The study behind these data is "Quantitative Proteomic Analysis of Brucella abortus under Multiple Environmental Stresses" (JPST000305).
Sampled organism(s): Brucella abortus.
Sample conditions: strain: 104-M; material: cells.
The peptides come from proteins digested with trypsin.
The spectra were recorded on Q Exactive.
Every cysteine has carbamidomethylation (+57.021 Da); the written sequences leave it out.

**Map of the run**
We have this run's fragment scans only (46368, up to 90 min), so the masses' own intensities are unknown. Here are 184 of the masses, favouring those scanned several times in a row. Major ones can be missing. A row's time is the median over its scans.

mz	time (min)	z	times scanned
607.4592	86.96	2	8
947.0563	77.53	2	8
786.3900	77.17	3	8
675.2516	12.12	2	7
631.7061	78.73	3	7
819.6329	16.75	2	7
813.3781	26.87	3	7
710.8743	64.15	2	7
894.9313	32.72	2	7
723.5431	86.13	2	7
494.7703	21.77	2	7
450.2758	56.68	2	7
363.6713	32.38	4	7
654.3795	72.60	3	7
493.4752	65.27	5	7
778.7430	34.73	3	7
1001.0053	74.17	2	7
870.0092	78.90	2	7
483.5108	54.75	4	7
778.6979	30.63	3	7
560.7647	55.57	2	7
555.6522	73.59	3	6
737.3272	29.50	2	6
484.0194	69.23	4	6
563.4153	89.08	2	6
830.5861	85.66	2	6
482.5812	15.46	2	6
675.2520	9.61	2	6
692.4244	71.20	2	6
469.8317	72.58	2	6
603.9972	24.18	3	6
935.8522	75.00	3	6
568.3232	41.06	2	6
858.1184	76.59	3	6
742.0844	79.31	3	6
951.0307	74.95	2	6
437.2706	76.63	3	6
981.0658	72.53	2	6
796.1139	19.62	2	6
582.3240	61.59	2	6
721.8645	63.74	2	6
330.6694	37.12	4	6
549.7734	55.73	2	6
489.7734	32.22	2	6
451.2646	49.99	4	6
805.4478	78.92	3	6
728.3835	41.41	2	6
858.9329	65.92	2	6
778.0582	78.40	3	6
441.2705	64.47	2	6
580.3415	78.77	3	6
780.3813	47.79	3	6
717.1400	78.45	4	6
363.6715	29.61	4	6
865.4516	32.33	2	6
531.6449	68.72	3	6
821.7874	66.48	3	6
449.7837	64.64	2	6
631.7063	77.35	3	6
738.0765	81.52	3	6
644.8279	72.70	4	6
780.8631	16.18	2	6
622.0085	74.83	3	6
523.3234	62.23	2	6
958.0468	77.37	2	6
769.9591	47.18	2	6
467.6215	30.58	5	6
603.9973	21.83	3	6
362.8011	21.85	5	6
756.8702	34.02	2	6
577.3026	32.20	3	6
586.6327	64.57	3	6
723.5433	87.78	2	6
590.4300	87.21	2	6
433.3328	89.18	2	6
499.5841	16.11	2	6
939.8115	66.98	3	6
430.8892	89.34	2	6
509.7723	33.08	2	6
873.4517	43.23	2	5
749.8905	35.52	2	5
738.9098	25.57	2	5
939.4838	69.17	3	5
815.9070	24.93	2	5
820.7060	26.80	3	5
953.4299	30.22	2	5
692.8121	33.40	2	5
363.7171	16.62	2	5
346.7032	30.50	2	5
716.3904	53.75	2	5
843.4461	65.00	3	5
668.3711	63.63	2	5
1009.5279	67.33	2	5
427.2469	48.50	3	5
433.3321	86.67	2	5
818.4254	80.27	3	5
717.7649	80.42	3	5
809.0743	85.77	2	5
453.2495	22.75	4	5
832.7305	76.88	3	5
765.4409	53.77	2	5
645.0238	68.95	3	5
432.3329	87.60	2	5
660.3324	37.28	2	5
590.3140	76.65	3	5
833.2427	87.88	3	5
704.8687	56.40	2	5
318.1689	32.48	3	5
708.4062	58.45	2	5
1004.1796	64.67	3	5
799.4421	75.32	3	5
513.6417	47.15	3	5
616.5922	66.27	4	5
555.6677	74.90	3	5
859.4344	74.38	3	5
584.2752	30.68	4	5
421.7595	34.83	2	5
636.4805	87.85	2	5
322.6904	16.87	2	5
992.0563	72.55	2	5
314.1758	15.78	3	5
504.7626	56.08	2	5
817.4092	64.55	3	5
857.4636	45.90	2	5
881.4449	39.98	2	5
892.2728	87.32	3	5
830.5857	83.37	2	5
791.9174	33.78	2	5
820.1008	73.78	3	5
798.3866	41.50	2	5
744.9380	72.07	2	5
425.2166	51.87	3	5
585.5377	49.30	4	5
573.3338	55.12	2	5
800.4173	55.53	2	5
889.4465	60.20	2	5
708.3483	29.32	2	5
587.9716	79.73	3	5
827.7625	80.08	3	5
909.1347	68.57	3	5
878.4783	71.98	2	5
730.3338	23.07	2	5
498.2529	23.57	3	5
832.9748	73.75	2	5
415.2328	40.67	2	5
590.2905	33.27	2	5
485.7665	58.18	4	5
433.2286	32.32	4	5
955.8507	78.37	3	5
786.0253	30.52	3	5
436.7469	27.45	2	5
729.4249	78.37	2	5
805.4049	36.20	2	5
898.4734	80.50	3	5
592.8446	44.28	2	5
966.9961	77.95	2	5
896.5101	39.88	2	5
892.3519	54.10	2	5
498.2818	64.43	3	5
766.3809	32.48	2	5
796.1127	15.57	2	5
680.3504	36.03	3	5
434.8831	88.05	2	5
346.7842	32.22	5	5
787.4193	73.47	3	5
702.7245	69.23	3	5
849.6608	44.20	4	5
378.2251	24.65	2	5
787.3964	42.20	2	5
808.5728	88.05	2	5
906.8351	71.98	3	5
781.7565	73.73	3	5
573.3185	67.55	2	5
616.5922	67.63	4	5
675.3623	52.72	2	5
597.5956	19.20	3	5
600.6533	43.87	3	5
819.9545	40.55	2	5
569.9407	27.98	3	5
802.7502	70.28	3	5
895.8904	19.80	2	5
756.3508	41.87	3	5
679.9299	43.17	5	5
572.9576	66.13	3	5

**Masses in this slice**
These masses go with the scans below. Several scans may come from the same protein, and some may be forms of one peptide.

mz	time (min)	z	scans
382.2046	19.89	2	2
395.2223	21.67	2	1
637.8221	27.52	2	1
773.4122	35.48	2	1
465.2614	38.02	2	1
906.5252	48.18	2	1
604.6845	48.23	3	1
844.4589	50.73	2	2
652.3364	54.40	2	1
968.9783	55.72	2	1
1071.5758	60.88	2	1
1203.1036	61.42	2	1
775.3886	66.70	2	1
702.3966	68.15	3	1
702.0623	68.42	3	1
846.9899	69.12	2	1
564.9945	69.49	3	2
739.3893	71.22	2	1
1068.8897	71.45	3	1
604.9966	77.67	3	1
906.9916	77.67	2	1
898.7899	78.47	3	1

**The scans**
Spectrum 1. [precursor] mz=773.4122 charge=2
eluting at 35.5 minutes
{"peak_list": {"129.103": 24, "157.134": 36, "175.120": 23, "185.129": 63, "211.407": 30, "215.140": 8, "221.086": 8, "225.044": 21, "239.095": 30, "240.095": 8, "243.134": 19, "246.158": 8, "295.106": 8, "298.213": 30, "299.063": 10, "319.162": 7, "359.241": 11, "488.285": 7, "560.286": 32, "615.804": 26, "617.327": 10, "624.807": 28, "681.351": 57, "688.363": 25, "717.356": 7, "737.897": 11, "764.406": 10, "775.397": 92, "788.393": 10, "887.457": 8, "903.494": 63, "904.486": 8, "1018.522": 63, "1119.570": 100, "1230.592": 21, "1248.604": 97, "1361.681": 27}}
Interpreted peaks: 157.134: a2 | 175.120: y1 | 185.129: b2 | 215.140: IE-CO internal | 243.134: IE internal | 246.158: y2 | 298.213: b3 | 359.241: y3 | 488.285: y4 | 560.286: y10²⁺ | 615.804: y11-H2O²⁺ | 617.327: y5 | 624.807: y11²⁺ | 681.351: y12²⁺ | 688.363: y6 | 737.897: y13²⁺ | 764.406: precursor-H2O²⁺ | 775.397: y7 | 903.494: y8 | 1018.522: y9 | 1119.570: y10 | 1230.592: y11-H2O | 1248.604: y11 | 1361.681: y12
Proposed peptide: ALIETDKSAEEIAR (0.99)
Protein: ATP-dependent protease subunit HslV (hslV, Q57AH8)
Looks chimeric with: KIAQAALSTDGSSEAVANANVDGK (3+, m/z 773.06): 319.162: y3 | 717.356: y7 | 788.393: y8 | 887.457: y9

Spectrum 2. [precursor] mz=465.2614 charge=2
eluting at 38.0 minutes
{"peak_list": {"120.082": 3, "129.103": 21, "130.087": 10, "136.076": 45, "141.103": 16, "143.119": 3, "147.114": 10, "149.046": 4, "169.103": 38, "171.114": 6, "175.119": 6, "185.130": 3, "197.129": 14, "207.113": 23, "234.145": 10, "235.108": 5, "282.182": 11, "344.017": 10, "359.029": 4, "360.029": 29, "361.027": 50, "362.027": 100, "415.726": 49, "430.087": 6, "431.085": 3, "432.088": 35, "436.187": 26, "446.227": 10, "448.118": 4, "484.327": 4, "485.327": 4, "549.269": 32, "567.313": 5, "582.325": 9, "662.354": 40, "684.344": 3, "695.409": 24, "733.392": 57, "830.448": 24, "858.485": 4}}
Interpreted peaks: 129.103: y1-H2O | 130.087: y1-NH3 | 147.114: y1 | 197.129: b2 | 282.182: PAI internal | 415.726: y7²⁺ | 436.187: y3 | 549.269: y4 | 662.354: y5 | 684.344: PAILCE internal | 733.392: y6 | 830.448: y7
Proposed peptide: VPAILCEK (0.99)
Protein: N5-carboxyaminoimidazole ribonucleotide synthase (purK, Q57BD6)

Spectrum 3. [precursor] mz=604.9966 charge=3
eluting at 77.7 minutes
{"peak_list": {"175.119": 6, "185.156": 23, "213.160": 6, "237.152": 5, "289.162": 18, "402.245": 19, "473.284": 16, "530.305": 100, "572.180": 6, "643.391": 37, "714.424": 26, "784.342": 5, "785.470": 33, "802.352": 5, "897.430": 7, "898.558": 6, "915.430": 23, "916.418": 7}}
Interpreted peaks: 175.119: y1 | 213.160: b2 | 289.162: y3 | 402.245: y4 | 473.284: y5 | 530.305: y6 | 643.391: y7 | 714.424: y8 | 784.342: b7-H2O | 785.470: y9 | 802.352: b7 | 897.430: b8-H2O | 898.558: y10 | 915.430: b8
Proposed peptide: LVDDEETLIAALGALGGR (0.99)
Protein: N5-carboxyaminoimidazole ribonucleotide synthase (purK, Q57BD6)

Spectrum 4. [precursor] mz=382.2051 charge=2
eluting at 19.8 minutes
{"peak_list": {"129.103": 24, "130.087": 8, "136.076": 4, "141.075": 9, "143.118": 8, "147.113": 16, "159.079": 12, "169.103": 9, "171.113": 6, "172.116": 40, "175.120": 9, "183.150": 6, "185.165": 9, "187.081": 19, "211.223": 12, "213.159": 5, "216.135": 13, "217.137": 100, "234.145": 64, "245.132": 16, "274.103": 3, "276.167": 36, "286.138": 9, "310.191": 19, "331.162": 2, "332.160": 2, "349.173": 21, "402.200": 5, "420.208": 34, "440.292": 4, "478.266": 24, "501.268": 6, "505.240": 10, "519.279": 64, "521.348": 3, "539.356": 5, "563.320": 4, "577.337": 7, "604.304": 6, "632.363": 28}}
Interpreted peaks: 129.103: y1-H2O | 130.087: y1-NH3 | 143.118: VA-CO internal | 147.113: y1 | 171.113: VA internal | 185.165: LV-CO internal | 213.159: LV internal | 216.135: y2-H2O | 217.137: a2 | 234.145: y2 | 245.132: b2 | 274.103: ADS internal | 286.138: VAD internal | 331.162: y3-H2O | 349.173: y3 | 402.200: y4-H2O | 420.208: y4 | 501.268: y5-H2O | 519.279: y5 | 632.363: y6
Proposed peptide: MLVADSK (0.99)
Protein: ATP-dependent protease subunit HslV (hslV, Q57AH8)

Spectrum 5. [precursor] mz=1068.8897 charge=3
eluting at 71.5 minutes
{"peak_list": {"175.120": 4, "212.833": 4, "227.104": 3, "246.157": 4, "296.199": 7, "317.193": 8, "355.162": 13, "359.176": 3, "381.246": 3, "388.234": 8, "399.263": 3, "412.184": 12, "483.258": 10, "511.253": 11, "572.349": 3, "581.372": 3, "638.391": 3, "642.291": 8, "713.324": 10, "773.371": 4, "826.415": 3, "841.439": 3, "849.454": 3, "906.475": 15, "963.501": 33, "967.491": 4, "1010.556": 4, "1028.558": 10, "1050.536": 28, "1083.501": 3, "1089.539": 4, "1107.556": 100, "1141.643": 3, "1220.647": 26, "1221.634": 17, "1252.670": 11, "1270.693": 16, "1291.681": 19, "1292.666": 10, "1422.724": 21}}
Interpreted peaks: 175.120: y1 | 227.104: EP internal | 246.157: y2 | 296.199: b3-H2O | 317.193: y3 | 355.162: PEQ internal | 359.176: GVMA internal | 388.234: y4 | 399.263: TLAL internal | 412.184: PEQG internal | 511.253: PEQGV internal | 572.349: y6 | 581.372: b6-H2O | 638.391: b7-H2O | 642.291: PEQGVM internal | 849.454: y8 | 906.475: y9 | 963.501: y10 | 1010.556: b11-H2O | 1028.558: b11 | 1050.536: y11 | 1089.539: y12-H2O | 1107.556: y12 | 1141.643: b12 | 1220.647: y13 | 1252.670: b13-H2O | 1270.693: b13 | 1291.681: y14 | 1422.724: y15
Proposed peptide: VTLALTGTGDVLEPEQGVMAIGSGGNYALAAAR isolated at M+2 (0.98)
Protein: ATP-dependent protease subunit HslV (hslV, Q57AH8)

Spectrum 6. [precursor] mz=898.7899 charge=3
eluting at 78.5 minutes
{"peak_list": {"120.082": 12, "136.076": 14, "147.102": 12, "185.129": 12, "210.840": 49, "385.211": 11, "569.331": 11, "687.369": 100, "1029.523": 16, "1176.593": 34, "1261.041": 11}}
Interpreted peaks: 120.082: Imm-F | 136.076: Imm-Y | 185.129: b2 | 385.211: b4 | 569.331: b6 | 687.369: y7 | 1029.523: y10 | 1176.593: y11
Proposed peptide: ALAELAAASDVITYEFENVPVSAADK (0.60)
Protein: N5-carboxyaminoimidazole ribonucleotide synthase (purK, Q57BD6), if the peptide is right

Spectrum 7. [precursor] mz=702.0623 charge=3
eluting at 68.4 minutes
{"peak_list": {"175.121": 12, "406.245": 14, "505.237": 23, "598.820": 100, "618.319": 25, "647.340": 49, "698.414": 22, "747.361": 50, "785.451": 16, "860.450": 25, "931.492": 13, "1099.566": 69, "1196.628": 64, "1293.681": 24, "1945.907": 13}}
Interpreted peaks: 175.121: y1 | 505.237: y4 | 598.820: y11²⁺ | 618.319: y5 | 647.340: y12²⁺ | 698.414: b7 | 747.361: y6 | 860.450: y7 | 931.492: y8 | 1099.566: y10 | 1196.628: y11 | 1293.681: y12
Proposed peptide: LAETALVLPPPAALEISQDR (0.99)
Protein: N5-carboxyaminoimidazole ribonucleotide synthase (purK, Q57BD6)

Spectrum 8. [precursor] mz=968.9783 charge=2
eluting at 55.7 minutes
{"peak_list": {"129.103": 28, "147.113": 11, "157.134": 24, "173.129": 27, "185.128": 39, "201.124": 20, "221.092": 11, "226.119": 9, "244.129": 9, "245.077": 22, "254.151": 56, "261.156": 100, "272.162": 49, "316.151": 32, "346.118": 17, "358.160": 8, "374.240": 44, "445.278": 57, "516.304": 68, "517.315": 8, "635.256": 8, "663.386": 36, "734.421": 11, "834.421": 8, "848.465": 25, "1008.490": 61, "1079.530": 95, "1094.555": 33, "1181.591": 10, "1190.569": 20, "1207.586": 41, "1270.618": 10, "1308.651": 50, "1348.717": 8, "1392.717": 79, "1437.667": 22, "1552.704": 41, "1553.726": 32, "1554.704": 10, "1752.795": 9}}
Interpreted peaks: 129.103: y1-H2O | 147.113: y1 | 157.134: a2 | 173.129: SL-CO internal | 185.128: b2 | 201.124: SL internal | 244.129: y2-NH3 | 245.077: DE internal | 254.151: b3-H2O | 261.156: y2 | 272.162: b3 | 316.151: SLD internal | 346.118: ACN internal | 358.160: LDE internal | 374.240: y3 | 445.278: y4 | 516.304: y5 | 663.386: y6 | 734.421: y7 | 848.465: y8 | 1008.490: y9 | 1079.530: y10 | 1190.569: y11-NH3 | 1207.586: y11 | 1308.651: y12 | 1437.667: y13 | 1552.704: y14 | 1752.795: y16
Proposed peptide: LASLDETQACNAFAAINK (0.99)
Protein: N5-carboxyaminoimidazole ribonucleotide synthase (purK, Q57BD6)

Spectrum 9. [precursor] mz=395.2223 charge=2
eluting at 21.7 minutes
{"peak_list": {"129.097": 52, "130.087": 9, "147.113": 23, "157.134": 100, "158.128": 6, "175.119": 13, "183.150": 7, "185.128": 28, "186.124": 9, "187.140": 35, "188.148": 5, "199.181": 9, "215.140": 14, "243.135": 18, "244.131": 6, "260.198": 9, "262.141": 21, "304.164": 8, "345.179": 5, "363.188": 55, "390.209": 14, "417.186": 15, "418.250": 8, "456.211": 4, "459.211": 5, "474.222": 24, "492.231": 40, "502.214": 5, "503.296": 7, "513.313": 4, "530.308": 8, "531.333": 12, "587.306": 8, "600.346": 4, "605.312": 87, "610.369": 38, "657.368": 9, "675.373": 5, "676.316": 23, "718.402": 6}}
Relative to scan 1, this peptide measures about 756.38 Da lighter. Shared peaks include scan 1's b2. Shifted by that mass: that scan's y8 to 147.113 (y1 here), y9 to 262.141 (y2 here), y10 to 363.188 (y3 here), y11 to 492.231 (y4 here), y12 to 605.312 (y5 here).
Interpreted peaks: 130.087: y1-NH3 | 147.113: y1 | 157.134: a2 | 185.128: b2 | 215.140: IE-CO internal | 243.135: IE internal | 244.131: y2-H2O | 262.141: y2 | 345.179: y3-H2O | 363.188: y3 | 459.211: IETD internal | 474.222: y4-H2O | 492.231: y4 | 587.306: y5-H2O | 605.312: y5 | 718.402: y6
Proposed peptide: ALIETDK (0.99)
Protein: ATP-dependent protease subunit HslV (hslV, Q57AH8)

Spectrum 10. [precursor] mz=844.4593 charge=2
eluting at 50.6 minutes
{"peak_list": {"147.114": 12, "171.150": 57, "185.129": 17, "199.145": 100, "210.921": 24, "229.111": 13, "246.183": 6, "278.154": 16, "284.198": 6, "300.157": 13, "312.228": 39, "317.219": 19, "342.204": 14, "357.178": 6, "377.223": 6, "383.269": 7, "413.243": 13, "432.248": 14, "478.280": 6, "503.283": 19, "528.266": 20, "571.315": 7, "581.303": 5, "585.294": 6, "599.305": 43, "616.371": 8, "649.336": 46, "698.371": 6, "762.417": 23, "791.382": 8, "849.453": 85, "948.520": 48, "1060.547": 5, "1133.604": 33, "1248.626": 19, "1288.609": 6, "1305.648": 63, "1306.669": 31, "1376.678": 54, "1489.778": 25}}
Interpreted peaks: 147.114: y1 | 171.150: a2 | 185.129: IA internal | 199.145: b2 | 278.154: y2 | 284.198: VIA internal | 312.228: b3 | 357.178: IAGD internal | 377.223: y3 | 383.269: b4 | 649.336: y6 | 762.417: y7 | 849.453: y8 | 948.520: y9 | 1133.604: y11 | 1248.626: y12 | 1305.648: y13 | 1376.678: y14 | 1489.778: y15
Proposed peptide: VVIAGDGQVSLGNTVMK (0.99)
Protein: ATP-dependent protease subunit HslV (hslV, Q57AH8)

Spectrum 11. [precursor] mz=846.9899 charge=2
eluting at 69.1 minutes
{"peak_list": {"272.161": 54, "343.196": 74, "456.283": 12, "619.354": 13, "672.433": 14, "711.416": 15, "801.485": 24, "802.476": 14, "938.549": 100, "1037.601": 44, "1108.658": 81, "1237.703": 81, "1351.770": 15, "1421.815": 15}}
Interpreted peaks: 272.161: b3 | 343.196: b4 | 456.283: b5 | 619.354: y11²⁺ | 672.433: y6 | 711.416: y13²⁺ | 801.485: y7 | 938.549: y8 | 1037.601: y9 | 1108.658: y10 | 1237.703: y11 | 1421.815: y13
Proposed peptide: SAIAIEAVHETLAVLR (0.99)
Protein: phosphoglycolate phosphatase (BruAb1_0313, Q57F71)

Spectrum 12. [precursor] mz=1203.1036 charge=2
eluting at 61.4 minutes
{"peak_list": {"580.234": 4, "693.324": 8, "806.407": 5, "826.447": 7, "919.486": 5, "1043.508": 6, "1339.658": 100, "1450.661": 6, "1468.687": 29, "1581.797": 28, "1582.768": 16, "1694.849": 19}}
Interpreted peaks: 580.234: b5-H2O | 693.324: b6-H2O | 806.407: b7-H2O | 826.447: y8 | 919.486: b8-H2O | 1043.508: y10 | 1339.658: y13 | 1450.661: y14-H2O | 1468.687: y14 | 1581.797: y15 | 1694.849: y16
Proposed peptide: FGYETIILEPQAGCPAAQVANR (0.90)
Protein: N5-carboxyaminoimidazole ribonucleotide synthase (purK, Q57BD6)

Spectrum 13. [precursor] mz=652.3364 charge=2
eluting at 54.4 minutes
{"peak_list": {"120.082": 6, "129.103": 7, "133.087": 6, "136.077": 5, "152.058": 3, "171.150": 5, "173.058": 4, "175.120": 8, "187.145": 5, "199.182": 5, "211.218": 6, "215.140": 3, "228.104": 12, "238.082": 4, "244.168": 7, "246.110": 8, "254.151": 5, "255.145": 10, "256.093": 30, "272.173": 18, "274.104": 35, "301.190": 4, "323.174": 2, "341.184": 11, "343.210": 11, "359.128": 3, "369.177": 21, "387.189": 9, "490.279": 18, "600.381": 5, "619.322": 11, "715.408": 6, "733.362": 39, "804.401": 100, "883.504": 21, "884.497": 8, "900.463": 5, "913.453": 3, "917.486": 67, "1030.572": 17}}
Interpreted peaks: 120.082: Imm-F | 173.058: b2 | 175.120: y1 | 187.145: TL-CO internal | 215.140: TL internal | 246.110: a3 | 255.145: y2-NH3 | 256.093: b3-H2O | 272.173: y2 | 274.104: b3 | 343.210: y3 | 369.177: b4-H2O | 387.189: b4 | 490.279: y4 | 619.322: y5 | 733.362: y6 | 804.401: y7 | 900.463: y8-NH3 | 917.486: y8 | 1030.572: y9
Proposed peptide: DGTLLANEFAPR (0.99)
Protein: N5-carboxyaminoimidazole ribonucleotide synthase (purK, Q57BD6)

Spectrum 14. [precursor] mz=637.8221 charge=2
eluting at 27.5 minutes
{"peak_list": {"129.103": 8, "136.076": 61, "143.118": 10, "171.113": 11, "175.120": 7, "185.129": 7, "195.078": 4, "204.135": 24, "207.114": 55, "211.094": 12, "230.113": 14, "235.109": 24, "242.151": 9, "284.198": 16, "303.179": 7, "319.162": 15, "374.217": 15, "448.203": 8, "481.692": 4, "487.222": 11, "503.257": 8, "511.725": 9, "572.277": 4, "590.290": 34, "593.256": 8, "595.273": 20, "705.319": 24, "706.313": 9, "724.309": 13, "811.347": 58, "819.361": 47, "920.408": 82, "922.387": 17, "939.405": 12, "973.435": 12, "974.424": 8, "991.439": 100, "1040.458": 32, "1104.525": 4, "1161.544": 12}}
Interpreted peaks: 143.118: a2 | 171.113: b2 | 175.120: y1 | 185.129: IA internal | 242.151: GIA internal | 284.198: b3 | 303.179: y3 | 374.217: y4 | 487.222: y10-H2O²⁺ | 503.257: y5 | 572.277: y6-H2O | 590.290: y6 | 705.319: y7 | 819.361: y8 | 920.408: y9 | 973.435: y10-H2O | 974.424: y10-NH3 | 991.439: y10 | 1104.525: y11 | 1161.544: y12
Proposed peptide: LGIATNDSEAGAR (0.99)
Protein: phosphoglycolate phosphatase (BruAb1_0313, Q57F71)

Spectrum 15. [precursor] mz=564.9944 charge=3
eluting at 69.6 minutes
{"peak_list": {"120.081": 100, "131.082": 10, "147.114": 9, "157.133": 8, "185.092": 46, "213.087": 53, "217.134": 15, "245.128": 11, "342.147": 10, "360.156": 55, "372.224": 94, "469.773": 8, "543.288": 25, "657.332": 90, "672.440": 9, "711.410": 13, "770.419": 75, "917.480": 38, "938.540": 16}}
The same neutral mass as scan 11, at another charge. The peaks in common include that scan's y6, y8 and y13²⁺.
Interpreted peaks: 131.082: a2 | 469.773: y8²⁺ | 672.440: y6 | 711.410: y13²⁺ | 938.540: y8
Proposed peptide: SAIAIEAVHETLAVLR (0.60)
Protein: phosphoglycolate phosphatase (BruAb1_0313, Q57F71), if the peptide is right

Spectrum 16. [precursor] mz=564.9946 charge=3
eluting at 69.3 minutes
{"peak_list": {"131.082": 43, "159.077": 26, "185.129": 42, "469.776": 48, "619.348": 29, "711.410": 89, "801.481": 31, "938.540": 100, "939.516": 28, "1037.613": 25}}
Same neutral mass as scan 11, at another charge and at about the same time. Shared peaks include scan 11's y7, y8, y9, y11²⁺ and y13²⁺.
Interpreted peaks: 131.082: a2 | 159.077: b2 | 185.129: AI internal | 469.776: y8²⁺ | 619.348: y11²⁺ | 711.410: y13²⁺ | 801.481: y7 | 938.540: y8 | 1037.613: y9
Proposed peptide: SAIAIEAVHETLAVLR (0.90)
Protein: phosphoglycolate phosphatase (BruAb1_0313, Q57F71)

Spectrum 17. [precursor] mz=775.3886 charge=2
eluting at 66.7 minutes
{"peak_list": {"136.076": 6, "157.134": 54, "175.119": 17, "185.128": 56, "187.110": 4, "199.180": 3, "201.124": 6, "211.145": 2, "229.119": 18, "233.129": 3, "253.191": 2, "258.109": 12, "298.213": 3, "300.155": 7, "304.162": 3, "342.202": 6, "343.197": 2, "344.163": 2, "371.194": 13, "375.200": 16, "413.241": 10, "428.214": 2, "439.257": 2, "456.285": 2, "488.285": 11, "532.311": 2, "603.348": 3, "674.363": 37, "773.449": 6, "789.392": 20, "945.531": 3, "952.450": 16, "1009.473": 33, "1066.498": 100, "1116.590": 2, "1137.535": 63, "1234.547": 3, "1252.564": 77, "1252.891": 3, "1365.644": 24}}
Interpreted peaks: 136.076: Imm-Y | 157.134: a2 | 175.119: y1 | 185.128: b2 | 201.124: LD-CO internal | 229.119: LD internal | 298.213: b3 | 300.155: LDA internal | 304.162: y2 | 342.202: LLD internal | 375.200: y3 | 413.241: b4 | 488.285: y4 | 674.363: y5 | 789.392: y6 | 952.450: y7 | 1009.473: y8 | 1066.498: y9 | 1137.535: y10 | 1234.547: y11-H2O | 1252.564: y11 | 1365.644: y12
Proposed peptide: ALLDAGGYDWLAER (0.99)
Protein: phosphoglycolate phosphatase (BruAb1_0313, Q57F71)

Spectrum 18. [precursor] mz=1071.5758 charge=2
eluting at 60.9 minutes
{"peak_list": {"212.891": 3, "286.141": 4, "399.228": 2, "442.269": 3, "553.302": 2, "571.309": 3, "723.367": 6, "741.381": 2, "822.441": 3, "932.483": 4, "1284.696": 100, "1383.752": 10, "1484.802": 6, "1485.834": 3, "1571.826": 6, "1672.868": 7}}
Interpreted peaks: 286.141: b3 | 399.228: b4 | 553.302: b6-H2O | 571.309: b6 | 741.381: b8-H2O | 932.483: y9 | 1284.696: y13 | 1383.752: y14 | 1484.802: y15 | 1571.826: y16 | 1672.868: y17
Proposed peptide: DGILATSTVPAAISVQTAEAAR (0.90)
Protein: N5-carboxyaminoimidazole ribonucleotide synthase (purK, Q57BD6)

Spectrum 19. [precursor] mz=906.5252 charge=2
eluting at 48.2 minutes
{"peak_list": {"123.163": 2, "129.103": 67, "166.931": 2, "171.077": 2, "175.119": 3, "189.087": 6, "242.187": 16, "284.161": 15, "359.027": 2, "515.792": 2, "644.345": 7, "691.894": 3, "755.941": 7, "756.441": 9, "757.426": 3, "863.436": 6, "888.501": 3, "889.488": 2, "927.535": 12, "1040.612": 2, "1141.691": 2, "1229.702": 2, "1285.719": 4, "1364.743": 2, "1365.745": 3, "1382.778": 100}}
Interpreted peaks: 171.077: b2-H2O | 175.119: y1 | 189.087: b2 | 242.187: LK internal | 284.161: b3-H2O | 644.345: y7 | 691.894: y15²⁺ | 755.941: y16²⁺ | 756.441: y16²⁺ iso1 | 757.426: y8 | 927.535: y10 | 1040.612: y11 | 1285.719: y14 | 1364.743: y15-H2O | 1365.745: y15-NH3 | 1382.778: y15
Proposed peptide: TSLKPGSTIGIIGGGQLGR (0.99)
Protein: N5-carboxyaminoimidazole ribonucleotide synthase (purK, Q57BD6)

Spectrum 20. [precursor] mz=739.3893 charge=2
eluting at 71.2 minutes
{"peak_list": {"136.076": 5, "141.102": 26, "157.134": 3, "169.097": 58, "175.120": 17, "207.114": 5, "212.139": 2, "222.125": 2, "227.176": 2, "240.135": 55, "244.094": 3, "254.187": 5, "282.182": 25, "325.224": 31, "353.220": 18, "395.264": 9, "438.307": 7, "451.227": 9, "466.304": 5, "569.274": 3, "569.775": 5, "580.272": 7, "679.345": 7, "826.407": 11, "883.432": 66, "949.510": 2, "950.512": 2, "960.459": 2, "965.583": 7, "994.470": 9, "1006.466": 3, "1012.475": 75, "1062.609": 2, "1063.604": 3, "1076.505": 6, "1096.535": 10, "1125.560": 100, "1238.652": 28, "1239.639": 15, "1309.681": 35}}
Interpreted peaks: 141.102: a2 | 169.097: b2 | 175.120: y1 | 212.139: a3 | 222.125: b3-H2O | 227.176: IL internal | 240.135: b3 | 282.182: PAI internal | 325.224: a4 | 353.220: b4 | 395.264: PAIL internal | 438.307: a5 | 451.227: y3 | 466.304: b5 | 580.272: y4 | 679.345: y5 | 826.407: y6 | 883.432: y7 | 994.470: y8-H2O | 1012.475: y8 | 1125.560: y9 | 1238.652: y10 | 1309.681: y11
Proposed peptide: APAILEGFVEFER (0.99)
Protein: N5-carboxyaminoimidazole ribonucleotide synthase (purK, Q57BD6)

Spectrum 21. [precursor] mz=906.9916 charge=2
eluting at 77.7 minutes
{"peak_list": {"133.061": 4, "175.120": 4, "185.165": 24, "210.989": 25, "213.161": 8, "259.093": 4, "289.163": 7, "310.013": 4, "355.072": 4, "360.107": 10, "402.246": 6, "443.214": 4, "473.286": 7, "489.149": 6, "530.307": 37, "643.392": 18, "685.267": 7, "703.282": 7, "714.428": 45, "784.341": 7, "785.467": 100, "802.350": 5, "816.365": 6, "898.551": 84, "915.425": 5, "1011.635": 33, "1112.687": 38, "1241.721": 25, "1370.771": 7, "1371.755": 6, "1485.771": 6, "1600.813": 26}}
The same neutral mass as scan 3, at another charge and at about the same time. The peaks in common include scan 3's y3, y4, y5, y6, y7, y8, y9 and y10.
Interpreted peaks: 175.120: y1 | 185.165: a2 | 213.161: b2 | 259.093: EE internal | 289.163: y3 | 360.107: DDE internal | 402.246: y4 | 443.214: b4 | 473.286: y5 | 489.149: DDEE internal | 530.307: y6 | 643.392: y7 | 714.428: y8 | 784.341: b7-H2O | 785.467: y9 | 802.350: b7 | 898.551: y10 | 1011.635: y11 | 1112.687: y12 | 1241.721: y13 | 1370.771: y14 | 1600.813: y16
Proposed peptide: LVDDEETLIAALGALGGR (0.99)
Protein: N5-carboxyaminoimidazole ribonucleotide synthase (purK, Q57BD6)

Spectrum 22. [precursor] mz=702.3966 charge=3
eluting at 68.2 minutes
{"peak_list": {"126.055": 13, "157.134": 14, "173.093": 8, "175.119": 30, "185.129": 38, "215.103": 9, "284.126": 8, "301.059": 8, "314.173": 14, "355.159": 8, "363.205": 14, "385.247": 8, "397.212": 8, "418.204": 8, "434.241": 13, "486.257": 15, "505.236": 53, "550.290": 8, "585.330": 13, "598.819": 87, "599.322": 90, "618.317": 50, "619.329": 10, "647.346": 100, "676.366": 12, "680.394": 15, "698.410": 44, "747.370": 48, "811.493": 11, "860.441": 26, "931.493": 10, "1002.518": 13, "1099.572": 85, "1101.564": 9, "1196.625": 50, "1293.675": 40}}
Interpreted peaks: 157.134: a2 | 173.093: TA internal | 175.119: y1 | 185.129: b2 | 314.173: b3 | 363.205: PPPA internal | 385.247: TALV internal | 397.212: b4-H2O | 418.204: y3 | 434.241: PPPAA internal | 486.257: b5 | 505.236: y4 | 550.290: y10²⁺ | 598.819: y11²⁺ | 599.322: y11²⁺ iso1 | 618.317: y5 | 647.346: y12²⁺ | 680.394: b7-H2O | 698.410: b7 | 747.370: y6 | 811.493: b8 | 860.441: y7 | 931.493: y8 | 1002.518: y9 | 1099.572: y10 | 1196.625: y11 | 1293.675: y12
Proposed peptide: LAETALVLPPPAALEISQDR isolated at M+1 (0.99)
Protein: N5-carboxyaminoimidazole ribonucleotide synthase (purK, Q57BD6)

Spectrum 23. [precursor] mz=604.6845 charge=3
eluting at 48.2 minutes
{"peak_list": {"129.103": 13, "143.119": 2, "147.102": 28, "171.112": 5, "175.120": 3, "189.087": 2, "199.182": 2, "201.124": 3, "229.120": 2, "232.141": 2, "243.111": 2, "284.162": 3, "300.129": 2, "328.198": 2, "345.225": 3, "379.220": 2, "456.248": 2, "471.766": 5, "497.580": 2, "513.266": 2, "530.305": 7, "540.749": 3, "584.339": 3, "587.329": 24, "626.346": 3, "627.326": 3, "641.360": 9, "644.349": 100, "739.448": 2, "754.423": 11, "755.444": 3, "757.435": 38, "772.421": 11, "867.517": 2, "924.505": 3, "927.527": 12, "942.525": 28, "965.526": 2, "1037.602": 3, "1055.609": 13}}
Same neutral mass as scan 19, at another charge and at about the same time. The peaks in common include that scan's b2, y1, y7 and y8.
Interpreted peaks: 143.119: IG-CO internal | 171.112: IG internal | 175.120: y1 | 189.087: b2 | 201.124: SL internal | 232.141: y2 | 284.162: b3-H2O | 300.129: GGGQ internal | 328.198: y3-NH3 | 345.225: y3 | 379.220: y8²⁺ | 456.248: PGSTI internal | 471.766: b10²⁺ | 513.266: PGSTIG internal | 530.305: y5 | 584.339: b6 | 587.329: y6 | 627.326: y7-NH3 | 644.349: y7 | 757.435: y8 | 772.421: b8 | 942.525: b10 | 1037.602: b11-H2O | 1055.609: b11
Proposed peptide: TSLKPGSTIGIIGGGQLGR (0.99)
Protein: N5-carboxyaminoimidazole ribonucleotide synthase (purK, Q57BD6)

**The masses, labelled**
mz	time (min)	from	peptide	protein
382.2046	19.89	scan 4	MLVADSK	hslV
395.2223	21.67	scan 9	ALIETDK	hslV
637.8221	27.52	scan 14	LGIATNDSEAGAR	phosphoglycolate phosphatase (Q57F71)
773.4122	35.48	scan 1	ALIETDKSAEEIAR	hslV
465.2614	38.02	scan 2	VPAILCEK	purK
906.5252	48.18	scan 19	TSLKPGSTIGIIGGGQLGR	purK
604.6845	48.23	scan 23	TSLKPGSTIGIIGGGQLGR	purK
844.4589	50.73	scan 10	VVIAGDGQVSLGNTVMK	hslV
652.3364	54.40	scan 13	DGTLLANEFAPR	purK
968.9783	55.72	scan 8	LASLDETQACNAFAAINK	purK
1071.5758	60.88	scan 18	DGILATSTVPAAISVQTAEAAR	purK
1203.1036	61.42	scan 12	FGYETIILEPQAGCPAAQVANR	purK
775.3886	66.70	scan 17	ALLDAGGYDWLAER	phosphoglycolate phosphatase (Q57F71)
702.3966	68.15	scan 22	LAETALVLPPPAALEISQDR isolated at M+1	purK
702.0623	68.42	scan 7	LAETALVLPPPAALEISQDR	purK
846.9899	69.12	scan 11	SAIAIEAVHETLAVLR	phosphoglycolate phosphatase (Q57F71)
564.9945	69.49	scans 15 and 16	SAIAIEAVHETLAVLR	phosphoglycolate phosphatase (Q57F71)
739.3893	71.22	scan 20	APAILEGFVEFER	purK
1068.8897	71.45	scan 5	VTLALTGTGDVLEPEQGVMAIGSGGNYALAAAR isolated at M+2	hslV
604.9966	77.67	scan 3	LVDDEETLIAALGALGGR	purK
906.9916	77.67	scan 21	LVDDEETLIAALGALGGR	purK
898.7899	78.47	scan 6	ALAELAAASDVITYEFENVPVSAADK (uncertain)	purK, if the peptide is right

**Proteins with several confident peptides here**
- Scans 1, 4, 5, 9 and 10: 5 peptides of ATP-dependent protease subunit HslV (hslV, Q57AH8). These scans cover residues 23-39 and 106-159 of its 184 residues.
- Scans 2, 3, 7, 8, 12, 13, 18, 19, 20, 21, 22 and 23: 9 peptides of N5-carboxyaminoimidazole ribonucleotide synthase (purK, Q57BD6). These scans cover residues 4-22, 31-52, 89-108, 127-144, 162-192, 218-239, 264-275 and 326-333 of its 362 residues. Scan 6 may belong here too.
- Scans 11, 14, 16 and 17: 3 peptides of phosphoglycolate phosphatase (BruAb1_0313, Q57F71). These scans cover residues 51-64, 110-125 and 131-143 of its 248 residues. Scan 15 may belong here too.